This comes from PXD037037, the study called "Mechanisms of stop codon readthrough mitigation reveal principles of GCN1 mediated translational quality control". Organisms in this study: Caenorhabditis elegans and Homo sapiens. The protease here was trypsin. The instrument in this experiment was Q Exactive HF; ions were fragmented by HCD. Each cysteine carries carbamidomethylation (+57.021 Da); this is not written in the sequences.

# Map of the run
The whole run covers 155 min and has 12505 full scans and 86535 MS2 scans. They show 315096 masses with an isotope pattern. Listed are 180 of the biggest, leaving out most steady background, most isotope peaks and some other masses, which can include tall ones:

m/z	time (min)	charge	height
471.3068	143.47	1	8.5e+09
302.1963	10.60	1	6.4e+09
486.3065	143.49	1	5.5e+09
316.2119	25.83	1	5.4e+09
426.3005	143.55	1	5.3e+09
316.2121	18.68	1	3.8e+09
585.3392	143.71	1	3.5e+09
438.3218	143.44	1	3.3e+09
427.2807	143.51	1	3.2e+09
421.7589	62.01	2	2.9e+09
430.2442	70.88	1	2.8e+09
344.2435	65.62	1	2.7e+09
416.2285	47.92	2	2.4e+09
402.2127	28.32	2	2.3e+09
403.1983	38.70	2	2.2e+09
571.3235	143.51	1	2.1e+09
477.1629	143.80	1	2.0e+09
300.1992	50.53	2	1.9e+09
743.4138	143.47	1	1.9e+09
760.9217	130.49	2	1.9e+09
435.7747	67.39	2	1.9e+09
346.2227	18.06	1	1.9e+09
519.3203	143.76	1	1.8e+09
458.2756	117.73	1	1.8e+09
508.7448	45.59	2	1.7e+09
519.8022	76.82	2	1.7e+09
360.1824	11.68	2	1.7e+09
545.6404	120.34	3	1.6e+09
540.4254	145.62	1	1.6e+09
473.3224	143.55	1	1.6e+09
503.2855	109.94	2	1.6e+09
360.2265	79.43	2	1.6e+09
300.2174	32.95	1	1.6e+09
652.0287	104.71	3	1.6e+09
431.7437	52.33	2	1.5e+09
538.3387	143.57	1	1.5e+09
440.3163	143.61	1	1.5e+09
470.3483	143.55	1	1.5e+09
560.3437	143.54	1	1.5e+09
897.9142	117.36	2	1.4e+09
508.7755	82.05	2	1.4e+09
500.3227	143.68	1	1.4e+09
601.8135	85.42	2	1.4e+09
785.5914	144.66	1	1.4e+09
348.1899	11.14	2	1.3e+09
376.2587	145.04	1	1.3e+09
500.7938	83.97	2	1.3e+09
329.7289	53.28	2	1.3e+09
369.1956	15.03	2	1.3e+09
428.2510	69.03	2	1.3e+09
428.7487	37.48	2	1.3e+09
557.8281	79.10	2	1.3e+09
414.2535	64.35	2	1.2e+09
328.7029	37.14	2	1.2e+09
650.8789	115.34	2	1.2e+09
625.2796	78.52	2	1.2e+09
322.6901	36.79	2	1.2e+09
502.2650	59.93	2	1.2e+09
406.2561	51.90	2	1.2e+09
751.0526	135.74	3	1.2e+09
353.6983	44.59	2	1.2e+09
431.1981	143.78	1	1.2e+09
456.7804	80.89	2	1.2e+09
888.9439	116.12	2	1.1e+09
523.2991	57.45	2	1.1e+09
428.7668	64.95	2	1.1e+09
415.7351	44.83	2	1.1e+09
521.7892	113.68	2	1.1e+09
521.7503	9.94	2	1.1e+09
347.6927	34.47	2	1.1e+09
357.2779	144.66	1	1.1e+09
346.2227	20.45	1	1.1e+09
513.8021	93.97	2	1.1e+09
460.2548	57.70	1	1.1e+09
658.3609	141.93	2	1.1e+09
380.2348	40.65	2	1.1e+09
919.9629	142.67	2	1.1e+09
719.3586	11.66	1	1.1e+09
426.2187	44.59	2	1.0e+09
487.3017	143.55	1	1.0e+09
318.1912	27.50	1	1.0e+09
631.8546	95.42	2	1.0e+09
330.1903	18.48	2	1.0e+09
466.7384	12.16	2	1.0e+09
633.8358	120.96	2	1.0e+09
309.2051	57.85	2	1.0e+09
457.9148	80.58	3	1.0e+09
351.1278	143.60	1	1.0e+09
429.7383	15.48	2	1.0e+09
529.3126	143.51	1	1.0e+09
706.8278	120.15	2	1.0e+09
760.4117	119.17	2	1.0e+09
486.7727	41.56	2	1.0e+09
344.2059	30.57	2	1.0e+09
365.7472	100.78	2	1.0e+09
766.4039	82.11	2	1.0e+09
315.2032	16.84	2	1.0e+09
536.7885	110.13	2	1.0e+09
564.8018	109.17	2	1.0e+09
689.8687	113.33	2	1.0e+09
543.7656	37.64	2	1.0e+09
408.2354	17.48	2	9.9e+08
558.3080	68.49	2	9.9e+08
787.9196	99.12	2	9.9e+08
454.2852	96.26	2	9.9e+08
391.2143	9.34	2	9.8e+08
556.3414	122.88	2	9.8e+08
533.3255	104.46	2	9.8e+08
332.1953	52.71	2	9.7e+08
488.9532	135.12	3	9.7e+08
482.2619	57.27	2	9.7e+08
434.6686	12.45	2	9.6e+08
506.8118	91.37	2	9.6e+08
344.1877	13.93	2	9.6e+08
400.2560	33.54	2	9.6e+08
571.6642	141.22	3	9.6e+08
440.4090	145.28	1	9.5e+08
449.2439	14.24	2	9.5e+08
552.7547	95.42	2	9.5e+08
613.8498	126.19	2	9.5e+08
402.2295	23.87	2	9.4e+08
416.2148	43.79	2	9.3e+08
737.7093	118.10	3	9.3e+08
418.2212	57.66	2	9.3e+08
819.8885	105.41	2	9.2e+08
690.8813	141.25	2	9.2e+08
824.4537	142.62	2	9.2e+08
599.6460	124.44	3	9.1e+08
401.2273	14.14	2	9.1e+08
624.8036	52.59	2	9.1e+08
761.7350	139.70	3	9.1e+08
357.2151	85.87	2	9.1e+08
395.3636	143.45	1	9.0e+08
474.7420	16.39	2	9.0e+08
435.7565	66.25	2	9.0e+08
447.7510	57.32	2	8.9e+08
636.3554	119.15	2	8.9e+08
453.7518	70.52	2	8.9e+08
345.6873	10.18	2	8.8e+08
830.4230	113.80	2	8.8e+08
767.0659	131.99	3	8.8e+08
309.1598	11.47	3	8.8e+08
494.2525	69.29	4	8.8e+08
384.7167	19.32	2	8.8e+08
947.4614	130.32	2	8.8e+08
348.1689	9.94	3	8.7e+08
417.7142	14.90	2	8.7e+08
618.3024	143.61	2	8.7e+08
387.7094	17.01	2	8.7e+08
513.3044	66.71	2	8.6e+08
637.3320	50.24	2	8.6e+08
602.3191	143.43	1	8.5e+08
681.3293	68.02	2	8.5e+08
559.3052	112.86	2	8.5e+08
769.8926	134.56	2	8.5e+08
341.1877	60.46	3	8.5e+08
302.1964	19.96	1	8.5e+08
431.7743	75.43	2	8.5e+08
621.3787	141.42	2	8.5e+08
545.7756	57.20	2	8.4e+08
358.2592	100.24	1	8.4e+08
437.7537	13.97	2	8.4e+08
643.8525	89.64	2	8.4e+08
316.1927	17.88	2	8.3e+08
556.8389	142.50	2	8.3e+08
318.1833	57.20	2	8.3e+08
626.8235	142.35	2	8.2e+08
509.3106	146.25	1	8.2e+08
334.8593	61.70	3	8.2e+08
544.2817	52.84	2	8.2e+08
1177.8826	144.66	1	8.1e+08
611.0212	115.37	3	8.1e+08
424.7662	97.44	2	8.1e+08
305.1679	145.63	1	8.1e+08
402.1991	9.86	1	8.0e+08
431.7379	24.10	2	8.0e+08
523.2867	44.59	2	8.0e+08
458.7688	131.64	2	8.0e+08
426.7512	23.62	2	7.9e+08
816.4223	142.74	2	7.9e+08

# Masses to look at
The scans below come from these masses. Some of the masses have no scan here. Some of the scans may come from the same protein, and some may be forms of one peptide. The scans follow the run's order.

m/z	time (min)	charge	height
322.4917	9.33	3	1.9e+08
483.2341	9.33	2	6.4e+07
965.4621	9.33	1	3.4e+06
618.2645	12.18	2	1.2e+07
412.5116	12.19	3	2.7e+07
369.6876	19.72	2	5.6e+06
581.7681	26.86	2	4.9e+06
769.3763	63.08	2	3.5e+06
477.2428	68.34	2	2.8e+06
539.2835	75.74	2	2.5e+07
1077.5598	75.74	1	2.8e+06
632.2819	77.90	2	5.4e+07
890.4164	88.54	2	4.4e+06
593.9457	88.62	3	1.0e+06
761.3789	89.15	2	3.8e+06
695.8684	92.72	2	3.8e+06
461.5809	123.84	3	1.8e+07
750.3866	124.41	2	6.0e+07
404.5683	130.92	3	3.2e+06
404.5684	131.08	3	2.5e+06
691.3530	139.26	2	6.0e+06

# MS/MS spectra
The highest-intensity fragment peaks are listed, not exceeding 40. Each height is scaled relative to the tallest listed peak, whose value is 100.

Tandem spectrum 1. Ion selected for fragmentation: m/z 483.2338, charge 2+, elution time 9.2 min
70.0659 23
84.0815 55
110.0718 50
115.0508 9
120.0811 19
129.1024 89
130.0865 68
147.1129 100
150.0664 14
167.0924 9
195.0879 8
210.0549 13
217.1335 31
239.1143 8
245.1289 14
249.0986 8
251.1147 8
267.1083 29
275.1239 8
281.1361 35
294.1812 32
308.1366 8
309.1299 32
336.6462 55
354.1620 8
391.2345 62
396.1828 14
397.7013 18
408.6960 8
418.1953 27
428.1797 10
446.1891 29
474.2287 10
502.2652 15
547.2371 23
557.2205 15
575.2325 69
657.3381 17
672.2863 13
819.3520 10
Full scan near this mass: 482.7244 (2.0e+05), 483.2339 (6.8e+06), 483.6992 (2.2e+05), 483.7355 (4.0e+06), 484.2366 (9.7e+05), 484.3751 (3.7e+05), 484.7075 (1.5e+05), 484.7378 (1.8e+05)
Annotated peaks:
147.1129,y1+
294.1812,y2+
391.2345,y3+
657.3381,y5+
397.7013,y6++
115.0508,b2+
309.1299,b4+
446.1891,b5+
575.2325,b6+
672.2863,b7+
336.6462,b7++
819.3520,b8+
129.1024,y1-H2O+
130.0865,y1-NH3+
502.2652,y4-H2O+
428.1797,b5-H2O+
557.2205,b6-H2O+
281.1361,a4+
418.1953,a5+
547.2371,a6+
474.2287,parent-H2O++
167.0924,internal-GH-CO
195.0879,internal-GH
217.1335,internal-PF-CO
239.1143,internal-HE-CO
245.1289,internal-PF
249.0986,internal-HE-H2O
267.1083,internal-HE
275.1239,internal-HH
70.0659,P immonium
84.0815,K-NH3 immonium
110.0718,H immonium
120.0811,F immonium
Top candidate: GGGHHEPFK
Assignment confidence: 0.99
Not ruled out: none found
Source protein: NADH dehydrogenase [ubiquinone] 1 beta subcomplex subunit 3 (ndub-3, Q18095)

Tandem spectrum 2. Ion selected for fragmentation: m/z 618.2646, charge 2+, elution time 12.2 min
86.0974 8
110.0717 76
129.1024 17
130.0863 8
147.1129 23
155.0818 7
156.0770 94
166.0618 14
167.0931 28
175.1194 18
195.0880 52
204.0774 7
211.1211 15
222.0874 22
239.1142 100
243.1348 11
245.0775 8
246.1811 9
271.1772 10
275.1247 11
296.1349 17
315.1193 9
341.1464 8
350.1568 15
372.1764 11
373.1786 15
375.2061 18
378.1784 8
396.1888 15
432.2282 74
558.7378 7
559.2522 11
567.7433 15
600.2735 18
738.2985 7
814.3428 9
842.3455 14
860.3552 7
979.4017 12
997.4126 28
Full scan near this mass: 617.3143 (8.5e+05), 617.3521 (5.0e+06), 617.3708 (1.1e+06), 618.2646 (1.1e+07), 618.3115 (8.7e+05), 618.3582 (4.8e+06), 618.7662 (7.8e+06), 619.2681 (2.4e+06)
Annotated peaks:
156.0770,y1+
350.1568,y3+
738.2985,y6+
997.4126,y9+
567.7433,y10++
239.1142,b2+
296.1349,b3+
275.1247,y2-H2O+
979.4017,y9-H2O+
558.7378,y10-H2O++
211.1211,a2+
167.0931,internal-HG-CO
195.0880,internal-HG
110.0717,H immonium
Top candidate: THGTTSWDGHH
Assignment confidence: 0.99
Not ruled out: none found
Source protein: NADH dehydrogenase [ubiquinone] 1 beta subcomplex subunit 3 (ndub-3, Q18095)

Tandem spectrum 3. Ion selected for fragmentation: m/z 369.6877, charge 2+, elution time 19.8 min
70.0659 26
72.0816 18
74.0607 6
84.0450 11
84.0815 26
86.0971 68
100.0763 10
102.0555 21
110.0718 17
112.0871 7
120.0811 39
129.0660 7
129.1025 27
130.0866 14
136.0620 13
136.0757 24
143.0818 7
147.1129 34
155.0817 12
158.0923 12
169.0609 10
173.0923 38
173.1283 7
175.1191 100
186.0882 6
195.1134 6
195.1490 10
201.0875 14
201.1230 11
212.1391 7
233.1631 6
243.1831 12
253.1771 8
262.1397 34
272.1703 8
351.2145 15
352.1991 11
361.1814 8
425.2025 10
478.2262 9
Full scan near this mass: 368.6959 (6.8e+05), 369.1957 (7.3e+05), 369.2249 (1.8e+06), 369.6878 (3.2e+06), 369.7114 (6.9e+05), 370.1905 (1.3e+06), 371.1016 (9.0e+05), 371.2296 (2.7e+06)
Annotated peaks: none
Top candidate: not identified

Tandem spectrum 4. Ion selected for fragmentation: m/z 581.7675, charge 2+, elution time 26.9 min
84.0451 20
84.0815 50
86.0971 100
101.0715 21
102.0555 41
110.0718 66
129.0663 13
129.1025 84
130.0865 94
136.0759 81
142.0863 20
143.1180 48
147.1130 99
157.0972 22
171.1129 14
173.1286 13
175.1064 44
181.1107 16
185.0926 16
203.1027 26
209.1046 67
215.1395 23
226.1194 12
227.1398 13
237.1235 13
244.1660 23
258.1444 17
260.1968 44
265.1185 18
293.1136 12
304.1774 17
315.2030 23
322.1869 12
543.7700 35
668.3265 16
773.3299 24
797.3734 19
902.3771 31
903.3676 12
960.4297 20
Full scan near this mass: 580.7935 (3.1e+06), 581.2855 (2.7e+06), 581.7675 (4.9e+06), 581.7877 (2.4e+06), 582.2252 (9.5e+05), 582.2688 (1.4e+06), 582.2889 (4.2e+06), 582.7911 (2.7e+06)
Annotated peaks:
147.1130,y1+
668.3265,y5+
797.3734,y6+
960.4297,y7+
203.1027,b2+
129.1025,y1-H2O+
130.0865,y1-NH3+
258.1444,y2-NH3+
185.0926,b2-H2O+
175.1064,a2+
84.0451,E-H2O immonium
84.0815,K-NH3 immonium
101.0715,Q immonium
102.0555,E immonium
136.0759,Y immonium
Top candidate: TTYEETYQK
Assignment confidence: 0.99
Not ruled out: none found
Source protein: Phospholipid-transporting ATPase tat-1 (tat-1, Q9U280)

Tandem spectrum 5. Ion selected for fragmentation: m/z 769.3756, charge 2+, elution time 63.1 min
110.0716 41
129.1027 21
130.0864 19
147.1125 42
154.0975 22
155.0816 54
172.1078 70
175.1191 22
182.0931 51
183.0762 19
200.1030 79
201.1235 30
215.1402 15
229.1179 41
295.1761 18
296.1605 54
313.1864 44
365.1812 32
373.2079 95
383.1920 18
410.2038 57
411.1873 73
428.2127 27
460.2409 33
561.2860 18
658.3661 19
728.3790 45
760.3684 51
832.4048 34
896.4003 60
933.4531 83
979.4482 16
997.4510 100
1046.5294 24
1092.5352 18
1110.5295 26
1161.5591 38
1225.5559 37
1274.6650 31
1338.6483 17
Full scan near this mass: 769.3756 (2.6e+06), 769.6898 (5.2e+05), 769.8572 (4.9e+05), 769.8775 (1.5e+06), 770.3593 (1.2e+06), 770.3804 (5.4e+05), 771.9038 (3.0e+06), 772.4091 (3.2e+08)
Annotated peaks:
147.1125,y1+
373.2079,y3+
460.2409,y4+
561.2860,y5+
896.4003,y8+
997.4510,y9+
1110.5295,y10+
1225.5559,y11+
1338.6483,y12+
200.1030,b2+
313.1864,b3+
428.2127,b4+
129.1027,y1-H2O+
130.0864,y1-NH3+
832.4048,y8-CH4SO+
933.4531,y9-CH4SO+
979.4482,y9-H2O+
1046.5294,y10-CH4SO+
1092.5352,y10-H2O+
1161.5591,y11-CH4SO+
182.0931,b2-H2O+
183.0762,b2-NH3+
295.1761,b3-H2O+
296.1605,b3-NH3+
410.2038,b4-H2O+
411.1873,b4-NH3+
172.1078,a2+
760.3684,parent-H2O++
201.1235,internal-LD-CO
215.1402,internal-IT
229.1179,internal-LD
Top candidate: QALDITSTM[Oxidation]TSPEK
Assignment confidence: 0.99
Not ruled out: none found
Source protein: Phospholipid-transporting ATPase tat-1 (tat-1, Q9U280)

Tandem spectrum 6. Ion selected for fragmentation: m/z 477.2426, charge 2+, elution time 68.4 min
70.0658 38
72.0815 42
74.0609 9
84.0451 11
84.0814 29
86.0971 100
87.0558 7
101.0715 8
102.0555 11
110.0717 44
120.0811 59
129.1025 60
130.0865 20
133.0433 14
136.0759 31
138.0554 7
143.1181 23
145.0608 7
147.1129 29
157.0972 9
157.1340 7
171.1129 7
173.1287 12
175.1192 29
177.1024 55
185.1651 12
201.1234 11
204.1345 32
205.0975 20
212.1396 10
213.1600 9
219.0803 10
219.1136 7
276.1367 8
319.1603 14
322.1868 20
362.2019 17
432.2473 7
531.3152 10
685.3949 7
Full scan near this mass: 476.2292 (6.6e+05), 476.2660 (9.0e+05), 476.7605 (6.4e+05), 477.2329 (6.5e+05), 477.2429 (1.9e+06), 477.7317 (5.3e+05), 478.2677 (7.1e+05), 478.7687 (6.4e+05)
Annotated peaks:
147.1129,y1+
204.1345,y2+
319.1603,y3+
432.2473,y4+
531.3152,y5+
205.0975,b2+
276.1367,b3+
129.1025,y1-H2O+
130.0865,y1-NH3+
177.1024,a2+
185.1651,internal-VI-CO
213.1600,internal-VI
219.0803,internal-AM[Oxidation]
219.1136,internal-FA
72.0815,V immonium
84.0814,K-NH3 immonium
86.0971,L/I immonium
120.0811,F immonium
Top candidate: GFAM[Oxidation]VIDGK
Assignment confidence: 0.99
Not ruled out: none found
Source protein: Phospholipid-transporting ATPase tat-1 (tat-1, Q9U280)

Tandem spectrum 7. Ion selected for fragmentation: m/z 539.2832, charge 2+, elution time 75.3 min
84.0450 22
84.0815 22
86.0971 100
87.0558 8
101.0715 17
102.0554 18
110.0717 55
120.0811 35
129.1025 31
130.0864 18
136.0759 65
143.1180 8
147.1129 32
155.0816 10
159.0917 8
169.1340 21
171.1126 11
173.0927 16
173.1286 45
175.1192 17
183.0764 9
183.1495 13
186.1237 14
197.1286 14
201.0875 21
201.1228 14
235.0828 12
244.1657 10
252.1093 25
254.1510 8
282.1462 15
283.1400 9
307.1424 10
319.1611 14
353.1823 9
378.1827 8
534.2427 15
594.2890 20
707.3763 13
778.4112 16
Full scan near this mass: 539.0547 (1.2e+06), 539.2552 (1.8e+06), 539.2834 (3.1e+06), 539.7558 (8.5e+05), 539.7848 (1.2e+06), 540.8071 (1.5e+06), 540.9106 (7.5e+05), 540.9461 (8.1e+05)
Annotated peaks:
147.1129,y1+
319.1611,y3+
594.2890,y5+
707.3763,y6+
778.4112,y7+
201.0875,b2+
129.1025,y1-H2O+
130.0864,y1-NH3+
183.0764,b2-H2O+
282.1462,b3-H2O+
353.1823,b4-H2O+
102.0554,a1+
173.0927,a2+
143.1180,internal-AV-CO
171.1126,internal-AV
84.0450,E-H2O immonium
84.0815,K-NH3 immonium
86.0971,L/I immonium
101.0715,Q immonium
120.0811,F immonium
Top candidate: EAVALFQGDK
Assignment confidence: 0.99
Not ruled out: none found
Source protein: legumain (lgmn-1, G5EBF4)

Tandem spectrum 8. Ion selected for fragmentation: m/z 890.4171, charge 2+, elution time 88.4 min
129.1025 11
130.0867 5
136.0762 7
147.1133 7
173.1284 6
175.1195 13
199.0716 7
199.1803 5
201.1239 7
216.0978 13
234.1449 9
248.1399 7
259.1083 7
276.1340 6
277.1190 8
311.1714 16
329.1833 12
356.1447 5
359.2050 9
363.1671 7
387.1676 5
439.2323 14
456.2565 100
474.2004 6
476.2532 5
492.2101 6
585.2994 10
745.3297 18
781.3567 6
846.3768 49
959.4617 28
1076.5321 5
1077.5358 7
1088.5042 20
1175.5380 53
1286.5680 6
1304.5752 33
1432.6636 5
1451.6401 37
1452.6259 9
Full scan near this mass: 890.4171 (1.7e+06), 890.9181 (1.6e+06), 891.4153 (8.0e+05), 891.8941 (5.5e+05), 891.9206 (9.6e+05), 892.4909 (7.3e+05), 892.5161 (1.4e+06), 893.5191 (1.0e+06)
Annotated peaks:
175.1195,y1+
359.2050,y3+
456.2565,y4+
585.2994,y5+
745.3297,y6+
846.3768,y7+
959.4617,y8+
1088.5042,y9+
1175.5380,y10+
1304.5752,y11+
1451.6401,y12+
201.1239,b2+
329.1833,b3+
476.2532,b4+
439.2323,y4-NH3+
1286.5680,y11-H2O+
781.3567,y13-H2O++
311.1714,b3-H2O+
173.1284,a2+
216.0978,internal-SQ
248.1399,internal-QF-CO
259.1083,internal-FE-H2O
276.1340,internal-QF
277.1190,internal-FE
363.1671,internal-SQF
492.2101,internal-SQFE
Top candidate: LSQFESEITCEPPSR
Assignment confidence: 0.99
Not ruled out: none found
Source protein: Phospholipid-transporting ATPase tat-1 (tat-1, Q9U280)

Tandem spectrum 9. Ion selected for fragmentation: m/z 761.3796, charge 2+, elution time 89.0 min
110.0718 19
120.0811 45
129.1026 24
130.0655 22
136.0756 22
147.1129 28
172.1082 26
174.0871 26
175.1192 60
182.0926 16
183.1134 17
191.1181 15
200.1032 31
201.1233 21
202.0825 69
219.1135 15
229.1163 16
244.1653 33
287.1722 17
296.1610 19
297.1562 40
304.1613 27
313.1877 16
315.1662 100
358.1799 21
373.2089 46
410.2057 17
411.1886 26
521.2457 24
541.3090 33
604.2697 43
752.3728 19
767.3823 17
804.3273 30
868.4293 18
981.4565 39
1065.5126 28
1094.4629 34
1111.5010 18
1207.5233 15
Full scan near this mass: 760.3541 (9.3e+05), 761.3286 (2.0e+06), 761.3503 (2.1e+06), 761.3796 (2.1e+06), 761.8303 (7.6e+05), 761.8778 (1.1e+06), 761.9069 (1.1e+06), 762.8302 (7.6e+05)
Compared with scan 5, this peptide measures about 15.99 Da lighter. Recurring here: scan 5's b2+, b3+, y1+ and y3+. Shifted by that mass: that scan's y9+ to 981.4565.
Annotated peaks:
147.1129,y1+
373.2089,y3+
981.4565,y9+
200.1032,b2+
313.1877,b3+
129.1026,y1-H2O+
182.0926,b2-H2O+
296.1610,b3-NH3+
410.2057,b4-H2O+
411.1886,b4-NH3+
172.1082,a2+
752.3728,parent-H2O++
Top candidate: QALDITSTMTSPEK
Assignment confidence: 0.90
Not ruled out: none found
Source protein: Phospholipid-transporting ATPase tat-1 (tat-1, Q9U280)

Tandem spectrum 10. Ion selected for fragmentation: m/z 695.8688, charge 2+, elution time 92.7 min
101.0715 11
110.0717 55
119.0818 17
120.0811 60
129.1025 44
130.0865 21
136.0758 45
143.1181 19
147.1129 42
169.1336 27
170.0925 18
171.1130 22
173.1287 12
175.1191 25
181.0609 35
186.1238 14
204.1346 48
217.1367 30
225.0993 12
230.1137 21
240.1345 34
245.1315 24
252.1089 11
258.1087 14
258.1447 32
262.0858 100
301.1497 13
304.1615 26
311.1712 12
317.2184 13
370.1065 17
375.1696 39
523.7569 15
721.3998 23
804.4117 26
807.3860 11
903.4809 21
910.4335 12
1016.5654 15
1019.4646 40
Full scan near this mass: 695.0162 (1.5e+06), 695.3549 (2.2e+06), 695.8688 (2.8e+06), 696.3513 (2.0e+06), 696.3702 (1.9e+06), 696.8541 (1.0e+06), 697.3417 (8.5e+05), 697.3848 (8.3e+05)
Annotated peaks:
147.1129,y1+
804.4117,y8+
903.4809,y9+
1016.5654,y10+
262.0858,b2+
375.1696,b3+
129.1025,y1-H2O+
130.0865,y1-NH3+
311.1712,b3-CH4SO+
230.1137,internal-GAT
301.1497,internal-GATA
Top candidate: NM[Oxidation]ILVGATAIEDK
Assignment confidence: 0.90
Not ruled out: none found
Source protein: Phospholipid-transporting ATPase tat-1 (tat-1, Q9U280)

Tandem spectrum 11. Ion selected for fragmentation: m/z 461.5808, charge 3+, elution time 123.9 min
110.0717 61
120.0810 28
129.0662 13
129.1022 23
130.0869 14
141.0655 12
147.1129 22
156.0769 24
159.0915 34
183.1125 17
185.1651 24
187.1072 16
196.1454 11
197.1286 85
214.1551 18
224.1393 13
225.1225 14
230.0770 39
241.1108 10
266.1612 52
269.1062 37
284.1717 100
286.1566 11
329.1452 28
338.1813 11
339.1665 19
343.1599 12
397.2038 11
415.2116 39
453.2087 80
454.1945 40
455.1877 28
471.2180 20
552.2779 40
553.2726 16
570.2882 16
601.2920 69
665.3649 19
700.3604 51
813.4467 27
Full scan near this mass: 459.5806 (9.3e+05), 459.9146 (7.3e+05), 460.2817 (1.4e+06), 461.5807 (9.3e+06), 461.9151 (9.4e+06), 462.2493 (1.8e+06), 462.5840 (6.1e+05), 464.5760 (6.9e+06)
Annotated peaks:
147.1129,y1+
284.1717,y2+
415.2116,y3+
601.2920,y4+
700.3604,y5+
813.4467,y6+
471.2180,b4+
570.2882,b5+
129.1022,y1-H2O+
130.0869,y1-NH3+
266.1612,y2-H2O+
397.2038,y3-H2O+
224.1393,b2-H2O+
225.1225,b2-NH3+
338.1813,b3-H2O+
339.1665,b3-NH3+
453.2087,b4-H2O+
454.1945,b4-NH3+
552.2779,b5-H2O+
665.3649,b6-H2O+
214.1551,a2+
230.0770,internal-ND
241.1108,internal-MH-CO
269.1062,internal-MH
286.1566,internal-VW
329.1452,internal-NDV
343.1599,internal-LND
455.1877,internal-WMH
110.0717,H immonium
159.0915,W immonium
Top candidate: QLNDVLVWMHK
Assignment confidence: 0.99
Not ruled out: none found
Source protein: legumain (lgmn-1, G5EBF4)

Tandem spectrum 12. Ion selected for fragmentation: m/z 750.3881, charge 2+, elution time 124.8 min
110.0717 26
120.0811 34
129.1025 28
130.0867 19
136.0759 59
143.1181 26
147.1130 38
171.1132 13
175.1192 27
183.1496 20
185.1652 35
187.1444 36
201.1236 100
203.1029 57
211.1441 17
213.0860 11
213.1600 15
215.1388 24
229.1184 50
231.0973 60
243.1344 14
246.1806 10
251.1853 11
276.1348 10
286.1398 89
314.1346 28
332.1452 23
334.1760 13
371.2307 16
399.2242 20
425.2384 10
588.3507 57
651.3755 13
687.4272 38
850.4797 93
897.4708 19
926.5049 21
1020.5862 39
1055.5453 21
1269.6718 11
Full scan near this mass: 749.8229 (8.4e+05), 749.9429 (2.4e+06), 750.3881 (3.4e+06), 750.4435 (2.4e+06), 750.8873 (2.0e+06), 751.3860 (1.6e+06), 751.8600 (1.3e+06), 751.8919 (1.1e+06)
Annotated peaks:
147.1130,y1+
246.1806,y2+
651.3755,y5+
926.5049,y7+
1055.5453,y8+
1269.6718,y10+
231.0973,b2+
332.1452,b3+
129.1025,y1-H2O+
130.0867,y1-NH3+
213.0860,b2-H2O+
314.1346,b3-H2O+
203.1029,a2+
120.0811,F immonium
136.0759,Y immonium
Top candidate: TETLEFQYELVK
Assignment confidence: 0.99
Not ruled out: none found
Source protein: legumain (lgmn-1, G5EBF4)

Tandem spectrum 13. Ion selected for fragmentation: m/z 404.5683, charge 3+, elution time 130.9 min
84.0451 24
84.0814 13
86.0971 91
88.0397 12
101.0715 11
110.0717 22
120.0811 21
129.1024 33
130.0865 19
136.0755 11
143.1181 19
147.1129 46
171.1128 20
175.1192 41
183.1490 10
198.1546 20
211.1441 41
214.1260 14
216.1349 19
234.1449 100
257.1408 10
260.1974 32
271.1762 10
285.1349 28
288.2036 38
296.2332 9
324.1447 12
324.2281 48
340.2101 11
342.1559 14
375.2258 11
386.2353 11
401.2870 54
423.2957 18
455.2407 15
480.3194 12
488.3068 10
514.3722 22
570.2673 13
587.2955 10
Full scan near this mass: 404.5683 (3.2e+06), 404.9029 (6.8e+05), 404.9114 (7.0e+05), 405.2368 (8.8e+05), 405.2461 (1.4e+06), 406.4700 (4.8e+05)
Annotated peaks:
175.1192,y1+
288.2036,y2+
401.2870,y3+
514.3722,y4+
285.1349,b2+
342.1559,b3+
455.2407,b4+
570.2673,b5+
271.1762,y2-NH3+
324.1447,b3-H2O+
257.1408,a2+
143.1181,internal-GI-CO
171.1128,internal-GI
84.0451,Q-NH3 immonium
86.0971,L/I immonium
88.0397,D immonium
101.0715,Q immonium
110.0717,H immonium
120.0811,F immonium
Top candidate: HFGIDQLLLR
Assignment confidence: 0.99
Not ruled out: none found
Source protein: Phospholipid-transporting ATPase tat-1 (tat-1, Q9U280)

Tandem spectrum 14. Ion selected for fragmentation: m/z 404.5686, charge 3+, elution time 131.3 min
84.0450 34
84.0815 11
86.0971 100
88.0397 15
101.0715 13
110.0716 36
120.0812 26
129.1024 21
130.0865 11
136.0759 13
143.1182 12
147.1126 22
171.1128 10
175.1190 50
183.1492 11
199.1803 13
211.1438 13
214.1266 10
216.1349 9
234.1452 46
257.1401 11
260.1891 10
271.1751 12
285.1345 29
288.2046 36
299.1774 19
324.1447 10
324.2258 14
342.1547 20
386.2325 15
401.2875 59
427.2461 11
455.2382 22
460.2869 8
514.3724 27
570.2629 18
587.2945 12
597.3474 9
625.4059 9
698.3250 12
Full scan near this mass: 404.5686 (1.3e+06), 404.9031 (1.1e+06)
The same precursor as scan 13 and at about the same time. Recurring here: scan 13's b2+, b3+, b4+, b5+, y1+, y2+, y3+ and y4+.
Annotated peaks:
175.1190,y1+
288.2046,y2+
401.2875,y3+
514.3724,y4+
285.1345,b2+
342.1547,b3+
455.2382,b4+
570.2629,b5+
698.3250,b6+
271.1751,y2-NH3+
625.4059,y5-NH3+
324.1447,b3-H2O+
257.1401,a2+
427.2461,a4+
143.1182,internal-GI-CO
171.1128,internal-GI
84.0450,Q-NH3 immonium
86.0971,L/I immonium
88.0397,D immonium
101.0715,Q immonium
110.0716,H immonium
120.0812,F immonium
Top candidate: HFGIDQLLLR
Assignment confidence: 0.99
Not ruled out: none found
Source protein: Phospholipid-transporting ATPase tat-1 (tat-1, Q9U280)

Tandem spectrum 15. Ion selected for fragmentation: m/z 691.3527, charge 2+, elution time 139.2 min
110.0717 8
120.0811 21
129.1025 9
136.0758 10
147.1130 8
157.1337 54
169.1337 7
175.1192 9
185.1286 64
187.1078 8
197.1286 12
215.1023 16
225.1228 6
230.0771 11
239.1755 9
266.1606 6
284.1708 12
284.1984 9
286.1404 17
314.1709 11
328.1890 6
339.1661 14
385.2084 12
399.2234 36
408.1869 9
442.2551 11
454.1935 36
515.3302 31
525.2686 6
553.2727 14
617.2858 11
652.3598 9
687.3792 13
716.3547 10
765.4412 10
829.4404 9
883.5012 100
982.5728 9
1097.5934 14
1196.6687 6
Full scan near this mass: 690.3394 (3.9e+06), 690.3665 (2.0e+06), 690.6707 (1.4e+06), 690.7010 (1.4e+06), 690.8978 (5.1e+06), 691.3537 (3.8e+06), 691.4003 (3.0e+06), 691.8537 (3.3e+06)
Annotated peaks:
147.1130,y1+
284.1708,y2+
617.2858,y4+
716.3547,y5+
829.4404,y6+
225.1228,b2+
339.1661,b3+
454.1935,b4+
129.1025,y1-H2O+
266.1606,y2-H2O+
652.3598,y5-CH4SO+
765.4412,y6-CH4SO+
197.1286,a2+
328.1890,internal-DVL
110.0717,H immonium
Top candidate: [Gln->pyro-Glu]-QLNDVLVWM[Oxidation]HK
Assignment confidence: 0.99
Not ruled out: none found
Source protein: legumain (lgmn-1, G5EBF4)

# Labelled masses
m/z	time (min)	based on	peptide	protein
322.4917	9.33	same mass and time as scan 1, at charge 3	GGGHHEPFK	ndub-3
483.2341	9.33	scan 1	GGGHHEPFK	ndub-3
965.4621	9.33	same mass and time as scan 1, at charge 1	GGGHHEPFK	ndub-3
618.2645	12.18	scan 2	THGTTSWDGHH	ndub-3
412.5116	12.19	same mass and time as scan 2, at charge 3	THGTTSWDGHH	ndub-3
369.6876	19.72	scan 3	unassigned	-
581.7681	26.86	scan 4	TTYEETYQK	tat-1
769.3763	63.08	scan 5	QALDITSTM[Oxidation]TSPEK	tat-1
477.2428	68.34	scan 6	GFAM[Oxidation]VIDGK	tat-1
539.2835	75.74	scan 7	EAVALFQGDK	lgmn-1
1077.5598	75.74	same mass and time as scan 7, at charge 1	EAVALFQGDK	lgmn-1
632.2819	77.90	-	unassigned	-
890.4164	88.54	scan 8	LSQFESEITCEPPSR	tat-1
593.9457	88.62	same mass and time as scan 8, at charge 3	LSQFESEITCEPPSR	tat-1
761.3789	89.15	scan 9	QALDITSTMTSPEK	tat-1
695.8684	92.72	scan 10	NM[Oxidation]ILVGATAIEDK	tat-1
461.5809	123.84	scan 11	QLNDVLVWMHK	lgmn-1
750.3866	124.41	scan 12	TETLEFQYELVK	lgmn-1
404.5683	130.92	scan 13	HFGIDQLLLR	tat-1
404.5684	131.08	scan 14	HFGIDQLLLR	tat-1
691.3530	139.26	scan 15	[Gln->pyro-Glu]-QLNDVLVWM[Oxidation]HK	lgmn-1

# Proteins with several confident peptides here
- Scans 1 and 2: 2 peptides of NADH dehydrogenase [ubiquinone] 1 beta subcomplex subunit 3 (ndub-3, Q18095). These scans cover residues 2-10 and 93-103 of its 103 residues.
- Scans 4, 5, 6, 8, 9, 10, 13 and 14: 6 peptides of Phospholipid-transporting ATPase tat-1 (tat-1, Q9U280). These scans cover residues 177-205, 222-231, 614-626, 678-686 and 703-711 of its 1139 residues.
- Scans 7, 11, 12 and 15: 3 peptides of legumain (lgmn-1, G5EBF4). These scans cover residues 178-188, 263-274 and 293-302 of its 462 residues.